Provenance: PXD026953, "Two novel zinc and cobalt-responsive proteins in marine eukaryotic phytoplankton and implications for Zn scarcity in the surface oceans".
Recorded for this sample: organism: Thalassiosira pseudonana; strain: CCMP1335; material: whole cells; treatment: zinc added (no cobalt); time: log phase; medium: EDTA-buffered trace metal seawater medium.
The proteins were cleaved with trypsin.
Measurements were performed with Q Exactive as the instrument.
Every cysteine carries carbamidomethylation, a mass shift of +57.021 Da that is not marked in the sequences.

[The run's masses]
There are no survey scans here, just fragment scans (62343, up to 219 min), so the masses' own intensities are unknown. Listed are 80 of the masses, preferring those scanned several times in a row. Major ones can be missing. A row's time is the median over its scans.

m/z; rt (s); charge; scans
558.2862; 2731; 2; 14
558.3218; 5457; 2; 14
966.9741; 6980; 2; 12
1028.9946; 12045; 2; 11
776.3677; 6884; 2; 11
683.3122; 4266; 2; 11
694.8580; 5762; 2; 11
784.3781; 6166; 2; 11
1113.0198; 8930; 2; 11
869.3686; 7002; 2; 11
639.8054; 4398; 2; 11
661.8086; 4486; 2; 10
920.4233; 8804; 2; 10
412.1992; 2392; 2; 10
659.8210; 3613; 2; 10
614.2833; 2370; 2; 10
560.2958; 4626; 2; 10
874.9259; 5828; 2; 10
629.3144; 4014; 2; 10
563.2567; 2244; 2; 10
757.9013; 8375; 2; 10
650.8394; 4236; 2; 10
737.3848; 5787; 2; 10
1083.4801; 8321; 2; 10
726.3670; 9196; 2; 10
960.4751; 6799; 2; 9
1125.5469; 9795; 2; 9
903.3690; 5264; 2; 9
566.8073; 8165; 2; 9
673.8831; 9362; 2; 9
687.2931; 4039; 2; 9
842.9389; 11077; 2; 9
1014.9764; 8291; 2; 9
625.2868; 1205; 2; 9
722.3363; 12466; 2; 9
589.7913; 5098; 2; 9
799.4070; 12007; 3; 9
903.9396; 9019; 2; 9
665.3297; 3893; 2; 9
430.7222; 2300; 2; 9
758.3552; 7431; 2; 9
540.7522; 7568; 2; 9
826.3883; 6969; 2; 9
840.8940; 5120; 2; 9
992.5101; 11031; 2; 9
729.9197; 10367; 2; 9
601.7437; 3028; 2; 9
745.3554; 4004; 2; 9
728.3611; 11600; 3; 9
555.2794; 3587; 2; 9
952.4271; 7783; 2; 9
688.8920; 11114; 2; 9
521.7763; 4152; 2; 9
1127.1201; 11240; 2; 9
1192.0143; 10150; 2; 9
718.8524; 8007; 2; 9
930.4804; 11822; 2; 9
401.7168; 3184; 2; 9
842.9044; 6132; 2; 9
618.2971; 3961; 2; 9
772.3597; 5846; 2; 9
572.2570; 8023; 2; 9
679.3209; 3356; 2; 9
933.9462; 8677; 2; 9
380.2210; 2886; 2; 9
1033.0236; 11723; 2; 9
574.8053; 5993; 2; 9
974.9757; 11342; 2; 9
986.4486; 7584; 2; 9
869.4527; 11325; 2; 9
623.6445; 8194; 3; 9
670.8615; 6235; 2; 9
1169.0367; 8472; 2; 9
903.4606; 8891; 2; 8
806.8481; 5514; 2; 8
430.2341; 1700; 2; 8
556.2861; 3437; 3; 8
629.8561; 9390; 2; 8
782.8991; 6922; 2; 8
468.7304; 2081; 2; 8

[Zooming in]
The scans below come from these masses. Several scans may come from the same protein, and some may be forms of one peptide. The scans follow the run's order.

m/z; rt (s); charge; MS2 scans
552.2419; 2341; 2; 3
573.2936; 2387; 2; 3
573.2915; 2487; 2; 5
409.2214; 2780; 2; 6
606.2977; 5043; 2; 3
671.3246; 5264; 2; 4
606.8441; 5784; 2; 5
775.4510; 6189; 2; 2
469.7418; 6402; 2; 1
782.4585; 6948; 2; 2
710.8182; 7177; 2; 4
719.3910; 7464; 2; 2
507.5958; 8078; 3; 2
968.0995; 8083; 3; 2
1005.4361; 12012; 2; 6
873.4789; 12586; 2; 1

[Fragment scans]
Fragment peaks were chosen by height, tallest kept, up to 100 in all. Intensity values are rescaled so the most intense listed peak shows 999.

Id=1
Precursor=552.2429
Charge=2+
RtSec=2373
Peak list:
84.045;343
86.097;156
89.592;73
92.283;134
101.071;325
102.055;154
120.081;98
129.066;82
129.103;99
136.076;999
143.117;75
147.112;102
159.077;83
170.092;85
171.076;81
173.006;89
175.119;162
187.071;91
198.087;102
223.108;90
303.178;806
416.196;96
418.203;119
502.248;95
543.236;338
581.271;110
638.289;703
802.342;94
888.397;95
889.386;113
Candidate peptides:
1. QSSYGYDQR: 0.99
Source protein: Oxidoreductase (THAPSDRAFT_1049, B8BT70, Thalassiosira pseudonana)
Peak annotations: 84.045 [imm. Q-NH3]; 101.071 [a(1)]; 136.076 [imm. Y]; 175.119 [y(1)]; 198.087 [b(2)-H2O]; 303.178 [y(2)]; 418.203 [y(3)]; 543.236 [precursor-H2O++]; 581.271 [y(4)]; 638.289 [y(5)]; 888.397 [y(7)]

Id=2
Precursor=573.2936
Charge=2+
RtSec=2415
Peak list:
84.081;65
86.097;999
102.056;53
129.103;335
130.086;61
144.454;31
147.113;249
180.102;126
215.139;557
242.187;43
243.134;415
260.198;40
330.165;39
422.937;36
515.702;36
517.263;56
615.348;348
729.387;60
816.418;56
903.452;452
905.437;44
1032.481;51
Candidate peptides:
1. LESSNPANSVK: 0.99
Source protein: Cysteine synthase (THAPSDRAFT_270338, B8BUL0, Thalassiosira pseudonana)
Peak annotations: 84.081 [imm. K-NH3]; 86.097 [imm. L/I]; 102.056 [imm. E]; 129.103 [y(1)-H2O]; 130.086 [y(1)-NH3]; 147.113 [y(1)]; 215.139 [a(2)]; 243.134 [b(2)]; 330.165 [b(3)]; 615.348 [y(6)]; 729.387 [y(7)]; 816.418 [y(8)]; 903.452 [y(9)]

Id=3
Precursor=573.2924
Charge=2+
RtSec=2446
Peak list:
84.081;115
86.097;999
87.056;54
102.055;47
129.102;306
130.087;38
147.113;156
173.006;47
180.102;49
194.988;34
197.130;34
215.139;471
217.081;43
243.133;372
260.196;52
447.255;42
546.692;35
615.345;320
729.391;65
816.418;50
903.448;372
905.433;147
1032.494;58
Same precursor as scan 2. Recurring here: that scan's b(2), y(1), y(6), y(7), y(8) and y(9).
Candidate peptides:
1. LESSNPANSVK: 0.99
Source protein: Cysteine synthase (THAPSDRAFT_270338, B8BUL0, Thalassiosira pseudonana)
Peak annotations: 84.081 [imm. K-NH3]; 86.097 [imm. L/I]; 87.056 [imm. N]; 102.055 [imm. E]; 129.102 [y(1)-H2O]; 130.087 [y(1)-NH3]; 147.113 [y(1)]; 215.139 [a(2)]; 217.081 [int(ES)]; 243.133 [b(2)]; 447.255 [y(4)]; 615.345 [y(6)]; 729.391 [y(7)]; 816.418 [y(8)]; 903.448 [y(9)]; 1032.494 [y(10)]

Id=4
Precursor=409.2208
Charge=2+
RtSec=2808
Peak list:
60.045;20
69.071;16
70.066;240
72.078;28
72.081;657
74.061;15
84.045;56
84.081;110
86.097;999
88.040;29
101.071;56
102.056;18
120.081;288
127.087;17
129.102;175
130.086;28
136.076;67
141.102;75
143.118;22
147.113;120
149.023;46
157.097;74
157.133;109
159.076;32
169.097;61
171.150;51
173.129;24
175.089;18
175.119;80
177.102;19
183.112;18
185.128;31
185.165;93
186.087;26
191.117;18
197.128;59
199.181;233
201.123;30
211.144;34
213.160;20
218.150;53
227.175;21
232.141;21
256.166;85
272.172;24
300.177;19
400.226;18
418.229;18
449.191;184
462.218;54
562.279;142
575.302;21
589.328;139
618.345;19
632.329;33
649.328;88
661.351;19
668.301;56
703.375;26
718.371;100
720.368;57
Candidate peptides:
1. VGVIGCGR: 0.99
Source protein: Oxidoreductase (THAPSDRAFT_1049, B8BT70, Thalassiosira pseudonana)
Peak annotations: 72.081 [imm. V]; 86.097 [imm. L/I]; 129.102 [a(2)]; 157.097 [b(2)]; 175.119 [y(1)]; 185.165 [int(VI-CO)]; 213.160 [int(VI)]; 232.141 [y(2)]; 256.166 [b(3)]; 449.191 [y(4)]; 562.279 [y(5)]; 661.351 [y(6)]; 718.371 [y(7)]

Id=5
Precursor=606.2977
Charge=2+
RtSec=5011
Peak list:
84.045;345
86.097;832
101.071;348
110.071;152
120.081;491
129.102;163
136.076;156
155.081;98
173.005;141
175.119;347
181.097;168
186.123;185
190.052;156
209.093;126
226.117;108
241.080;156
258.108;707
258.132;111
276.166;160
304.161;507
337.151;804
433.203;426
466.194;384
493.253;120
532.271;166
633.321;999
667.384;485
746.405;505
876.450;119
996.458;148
Candidate peptides:
1. [Gln->pyro-Glu]-QPQELTVEER: 0.99
Source protein: 14-3-3-like protein (THAPSDRAFT_26146, B8BX06, Thalassiosira pseudonana)
Peak annotations: 84.045 [a(1)]; 86.097 [imm. L/I]; 101.071 [imm. Q]; 175.119 [y(1)]; 181.097 [a(2)]; 209.093 [b(2)]; 226.117 [int(PQ)]; 258.108 [int(QE)]; 304.161 [y(2)]; 337.151 [b(3)]; 433.203 [y(3)]; 466.194 [b(4)]; 493.253 [y(8)-H2O++]; 532.271 [y(4)]; 633.321 [y(5)]; 746.405 [y(6)]

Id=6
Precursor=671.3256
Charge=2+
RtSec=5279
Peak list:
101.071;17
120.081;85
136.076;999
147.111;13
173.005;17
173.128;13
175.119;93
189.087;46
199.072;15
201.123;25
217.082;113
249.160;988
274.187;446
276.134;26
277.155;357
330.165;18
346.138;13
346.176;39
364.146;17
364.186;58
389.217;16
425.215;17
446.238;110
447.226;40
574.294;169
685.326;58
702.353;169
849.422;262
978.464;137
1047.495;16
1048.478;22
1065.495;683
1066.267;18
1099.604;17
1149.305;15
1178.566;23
Candidate peptides:
1. YLSEFQQGDVR: 0.99
Source protein: 14-3-3-like protein (THAPSDRAFT_26146, B8BX06, Thalassiosira pseudonana)
Peak annotations: 101.071 [imm. Q]; 120.081 [imm. F]; 136.076 [imm. Y]; 173.128 [int(LS-CO)]; 175.119 [y(1)]; 189.087 [int(SE-CO)]; 199.072 [int(SE-H2O)]; 201.123 [int(LS)]; 217.082 [int(SE)]; 249.160 [a(2)]; 274.187 [y(2)]; 276.134 [int(FQ)]; 277.155 [b(2)]; 330.165 [int(LSE)]; 346.176 [b(3)-H2O]; 364.186 [b(3)]; 389.217 [y(3)]; 425.215 [y(7)++]; 446.238 [y(4)]; 574.294 [y(5)]; 685.326 [y(6)-NH3]; 702.353 [y(6)]; 849.422 [y(7)]; 978.464 [y(8)]; 1047.495 [y(9)-H2O]; 1048.478 [y(9)-NH3]; 1065.495 [y(9)]

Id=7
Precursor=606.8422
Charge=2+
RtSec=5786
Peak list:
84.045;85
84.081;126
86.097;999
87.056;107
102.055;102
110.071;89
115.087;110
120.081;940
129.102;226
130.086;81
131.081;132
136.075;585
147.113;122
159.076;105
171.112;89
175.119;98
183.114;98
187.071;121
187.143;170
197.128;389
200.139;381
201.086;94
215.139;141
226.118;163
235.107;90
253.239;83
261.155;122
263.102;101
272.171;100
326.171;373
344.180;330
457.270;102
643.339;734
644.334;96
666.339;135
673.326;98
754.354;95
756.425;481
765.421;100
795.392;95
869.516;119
Candidate peptides:
1. LTEIIGPEVGGK: 0.99
Source protein: Argininosuccinate lyase (ASL, B8C6D4, Thalassiosira pseudonana)
Peak annotations: 84.045 [imm. E-H2O]; 84.081 [imm. K-NH3]; 86.097 [imm. L/I]; 102.055 [imm. E]; 129.102 [y(1)-H2O]; 130.086 [y(1)-NH3]; 147.113 [y(1)]; 171.112 [int(IG)]; 187.143 [a(2)]; 197.128 [b(2)-H2O]; 215.139 [b(2)]; 261.155 [y(3)]; 326.171 [b(3)-H2O]; 344.180 [b(3)]; 457.270 [b(4)]; 643.339 [y(7)]; 756.425 [y(8)]; 869.516 [y(9)]

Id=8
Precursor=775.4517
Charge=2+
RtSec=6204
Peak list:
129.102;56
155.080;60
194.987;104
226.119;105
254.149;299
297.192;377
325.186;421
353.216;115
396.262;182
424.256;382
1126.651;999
Candidate peptides:
1. APGVVPVVVSNPTVSK: 0.60
Source protein: a variant or close relative of Oxidoreductase (THAPSDRAFT_1049, B8BT70, Thalassiosira pseudonana), if the peptide is right
Peak annotations: 129.102 [y(1)-H2O]; 155.080 [int(PG)]; 226.119 [b(3)]; 254.149 [int(PGV)]; 297.192 [a(4)]; 325.186 [b(4)]; 353.216 [int(PGVV)]; 396.262 [a(5)]; 424.256 [b(5)]; 1126.651 [y(11)]

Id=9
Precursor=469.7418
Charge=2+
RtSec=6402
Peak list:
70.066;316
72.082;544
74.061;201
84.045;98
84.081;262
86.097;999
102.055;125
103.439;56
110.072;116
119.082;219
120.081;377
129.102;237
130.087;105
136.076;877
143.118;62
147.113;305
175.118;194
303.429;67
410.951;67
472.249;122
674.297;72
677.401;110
Candidate peptides: unassigned

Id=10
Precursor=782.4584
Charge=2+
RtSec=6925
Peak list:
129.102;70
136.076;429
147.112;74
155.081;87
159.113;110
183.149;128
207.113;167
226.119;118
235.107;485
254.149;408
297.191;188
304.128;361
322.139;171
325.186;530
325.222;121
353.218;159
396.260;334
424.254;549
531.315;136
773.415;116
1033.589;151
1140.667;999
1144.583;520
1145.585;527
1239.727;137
Candidate peptides:
1. APGVVPIVVSNPTVSK: 0.90
Source protein: Oxidoreductase (THAPSDRAFT_1049, B8BT70, Thalassiosira pseudonana)
Peak annotations: 129.102 [y(1)-H2O]; 147.112 [y(1)]; 226.119 [b(3)]; 254.149 [int(PGV)]; 297.191 [a(4)]; 325.186 [b(4)]; 353.218 [int(PGVV)]; 396.260 [a(5)]; 424.254 [b(5)]; 531.315 [y(5)]; 1033.589 [b(11)]; 1140.667 [y(11)]; 1239.727 [y(12)]

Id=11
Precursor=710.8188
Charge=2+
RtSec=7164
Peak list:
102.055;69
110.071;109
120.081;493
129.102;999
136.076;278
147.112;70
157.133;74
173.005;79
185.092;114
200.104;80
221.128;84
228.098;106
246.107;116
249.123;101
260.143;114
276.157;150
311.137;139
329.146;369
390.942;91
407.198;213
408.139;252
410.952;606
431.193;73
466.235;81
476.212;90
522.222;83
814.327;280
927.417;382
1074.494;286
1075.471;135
Candidate peptides:
1. SGTTFLYEDMKE: 0.99
Source protein: Ubiquitin-like domain-containing protein (THAPSDRAFT_40669, B8C272, Thalassiosira pseudonana)
Peak annotations: 102.055 [imm. E]; 120.081 [imm. F]; 136.076 [imm. Y]; 221.128 [int(TF-CO)]; 228.098 [b(3)-H2O]; 246.107 [b(3)]; 249.123 [int(TF)]; 260.143 [int(MK)]; 276.157 [y(2)]; 329.146 [b(4)-H2O]; 407.198 [y(3)]; 408.139 [int(YED)]; 476.212 [b(5)-H2O]; 522.222 [y(4)]; 814.327 [y(6)]; 927.417 [y(7)]; 1074.494 [y(8)]

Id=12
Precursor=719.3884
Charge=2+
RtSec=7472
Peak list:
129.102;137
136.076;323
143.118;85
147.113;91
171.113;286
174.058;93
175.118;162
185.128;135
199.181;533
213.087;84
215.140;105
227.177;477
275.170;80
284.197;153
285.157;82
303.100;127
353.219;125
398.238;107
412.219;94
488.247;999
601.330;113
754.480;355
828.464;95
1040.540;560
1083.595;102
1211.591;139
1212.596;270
Candidate peptides:
1. ILGNPDNLIPTDR: 0.99
Source protein: Uncharacterized protein (THAPSDRAFT_23960, B8C827, Thalassiosira pseudonana)
Peak annotations: 143.118 [int(LG-CO)]; 171.113 [int(LG)]; 175.118 [y(1)]; 199.181 [a(2)]; 213.087 [int(PD)]; 227.177 [b(2)]; 284.197 [b(3)]; 285.157 [int(LGN)]; 398.238 [b(4)]; 488.247 [y(4)]; 601.330 [y(5)]; 828.464 [y(7)]; 1040.540 [y(9)]; 1211.591 [y(11)]

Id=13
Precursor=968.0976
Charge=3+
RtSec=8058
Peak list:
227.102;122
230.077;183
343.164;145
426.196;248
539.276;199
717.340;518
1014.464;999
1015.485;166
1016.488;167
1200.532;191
Candidate peptides:
1. DNLTLWTSDQAADAEAGEPEAPSEEK[Methyl]N: 0.20
2. DNLTLWTSDQAADAEAGEPEAPSE[Methyl]EKN: 0.10
3. DNLTLWTSDQAADAEAGEPEAPSEE[Methyl]KN: 0.10
Positional isomers that this scan does not fully resolve.
Source protein: 14-3-3-like protein (THAPSDRAFT_26146, B8BX06, Thalassiosira pseudonana), if the peptide is right
Peak annotations, assuming the first: 227.102 [int(EP)]; 230.077 [b(2)]; 343.164 [b(3)]; 426.196 [b(4)-H2O]; 539.276 [b(5)-H2O]; 717.340 [y(6)]; 1014.464 [y(9)]; 1200.532 [y(11)]

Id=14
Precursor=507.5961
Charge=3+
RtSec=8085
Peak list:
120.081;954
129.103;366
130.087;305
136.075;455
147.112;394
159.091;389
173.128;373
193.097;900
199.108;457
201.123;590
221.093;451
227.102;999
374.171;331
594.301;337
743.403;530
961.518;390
Candidate peptides:
1. GYIPEFAPDDLRK: 0.90
Source protein: Uncharacterized protein (THAPSDRAFT_23960, B8C827, Thalassiosira pseudonana)
Peak annotations: 120.081 [imm. F]; 129.103 [y(1)-H2O]; 130.087 [y(1)-NH3]; 136.075 [imm. Y]; 147.112 [y(1)]; 193.097 [a(2)]; 199.108 [int(PE-CO)]; 221.093 [b(2)]; 227.102 [int(PE)]; 374.171 [int(PEF)]; 594.301 [y(10)++]; 743.403 [y(6)]; 961.518 [y(8)]

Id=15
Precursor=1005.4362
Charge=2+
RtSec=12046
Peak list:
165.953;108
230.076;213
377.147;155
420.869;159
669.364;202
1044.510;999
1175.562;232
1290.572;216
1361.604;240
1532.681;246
Candidate peptides:
1. NDFTGNADMPYDFFLSR: 0.99
Source protein: Oxidoreductase (THAPSDRAFT_1049, B8BT70, Thalassiosira pseudonana)
Peak annotations: 230.076 [b(2)]; 377.147 [b(3)]; 669.364 [y(5)]; 1044.510 [y(8)]; 1175.562 [y(9)]; 1290.572 [y(10)]; 1361.604 [y(11)]; 1532.681 [y(13)]

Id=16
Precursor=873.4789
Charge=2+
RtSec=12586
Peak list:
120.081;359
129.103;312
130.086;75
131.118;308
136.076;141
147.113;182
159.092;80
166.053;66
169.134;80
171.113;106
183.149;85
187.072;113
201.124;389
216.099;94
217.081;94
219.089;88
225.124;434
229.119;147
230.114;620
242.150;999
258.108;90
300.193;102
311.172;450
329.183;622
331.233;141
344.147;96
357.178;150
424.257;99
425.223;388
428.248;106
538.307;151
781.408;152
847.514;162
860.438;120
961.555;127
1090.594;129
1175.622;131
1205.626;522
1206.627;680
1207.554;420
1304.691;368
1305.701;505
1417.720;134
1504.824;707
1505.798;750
Candidate peptides:
1. IQSLVDENPVLLFMK: 0.99
Source protein: Glutaredoxin domain-containing protein (THAPSDRAFT_270300, B8CE85, Thalassiosira pseudonana)
Peak annotations: 120.081 [imm. F]; 129.103 [y(1)-H2O]; 130.086 [y(1)-NH3]; 147.113 [y(1)]; 201.124 [int(SL)]; 216.099 [int(QS)]; 225.124 [b(2)-NH3]; 242.150 [b(2)]; 300.193 [int(SLV)]; 311.172 [b(3)-H2O]; 329.183 [b(3)]; 344.147 [int(VDE)]; 424.257 [y(7)++]; 425.223 [y(3)]; 428.248 [int(QSLV)]; 538.307 [y(4)]; 847.514 [y(7)]; 961.555 [y(8)]; 1090.594 [y(9)]; 1205.626 [y(10)]; 1206.627 [y(10) M+1]; 1304.691 [y(11)]; 1305.701 [y(11) M+1]; 1504.824 [y(13)]

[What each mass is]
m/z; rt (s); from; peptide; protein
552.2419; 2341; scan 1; QSSYGYDQR; Oxidoreductase (B8BT70)
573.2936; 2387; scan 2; LESSNPANSVK; Cysteine synthase (B8BUL0)
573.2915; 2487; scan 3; LESSNPANSVK; Cysteine synthase (B8BUL0)
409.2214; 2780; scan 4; VGVIGCGR; Oxidoreductase (B8BT70)
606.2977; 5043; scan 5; [Gln->pyro-Glu]-QPQELTVEER; 14-3-3-like protein (B8BX06)
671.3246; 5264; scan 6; YLSEFQQGDVR; 14-3-3-like protein (B8BX06)
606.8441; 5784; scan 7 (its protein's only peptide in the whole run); LTEIIGPEVGGK; ASL (rests on one peptide)
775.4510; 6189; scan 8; APGVVPVVVSNPTVSK (uncertain); a variant or close relative of Oxidoreductase (B8BT70), if the peptide is right
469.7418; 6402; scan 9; unlabelled; -
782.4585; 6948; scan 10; APGVVPIVVSNPTVSK; Oxidoreductase (B8BT70)
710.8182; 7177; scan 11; SGTTFLYEDMKE; Ubiquitin-like domain-containing protein (B8C272)
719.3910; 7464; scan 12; ILGNPDNLIPTDR; Uncharacterized protein (B8C827)
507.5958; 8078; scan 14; GYIPEFAPDDLRK; Uncharacterized protein (B8C827)
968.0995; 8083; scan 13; DNLTLWTSDQAADAEAGEPEAPSEEK[Methyl]N (only a guess); 14-3-3-like protein (B8BX06), if the peptide is right
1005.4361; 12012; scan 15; NDFTGNADMPYDFFLSR; Oxidoreductase (B8BT70)
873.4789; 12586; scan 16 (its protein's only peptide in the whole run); IQSLVDENPVLLFMK; Glutaredoxin domain-containing protein (B8CE85) (rests on one peptide)

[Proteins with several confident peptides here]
- Scans 1, 4, 10 and 15: 4 peptides of Oxidoreductase (THAPSDRAFT_1049, B8BT70, Thalassiosira pseudonana). These scans cover residues 48-55, 67-82, 278-286 and 311-327 of its 443 residues. Scan 8 may belong here too.
- Scans 5 and 6: 2 peptides of 14-3-3-like protein (THAPSDRAFT_26146, B8BX06, Thalassiosira pseudonana). These scans cover residues 32-41 and 126-136 of its 247 residues. Scan 13 may belong here too.
- Scans 12 and 14: 2 peptides of Uncharacterized protein (THAPSDRAFT_23960, B8C827, Thalassiosira pseudonana). These scans cover residues 39-51 and 58-70 of its 168 residues.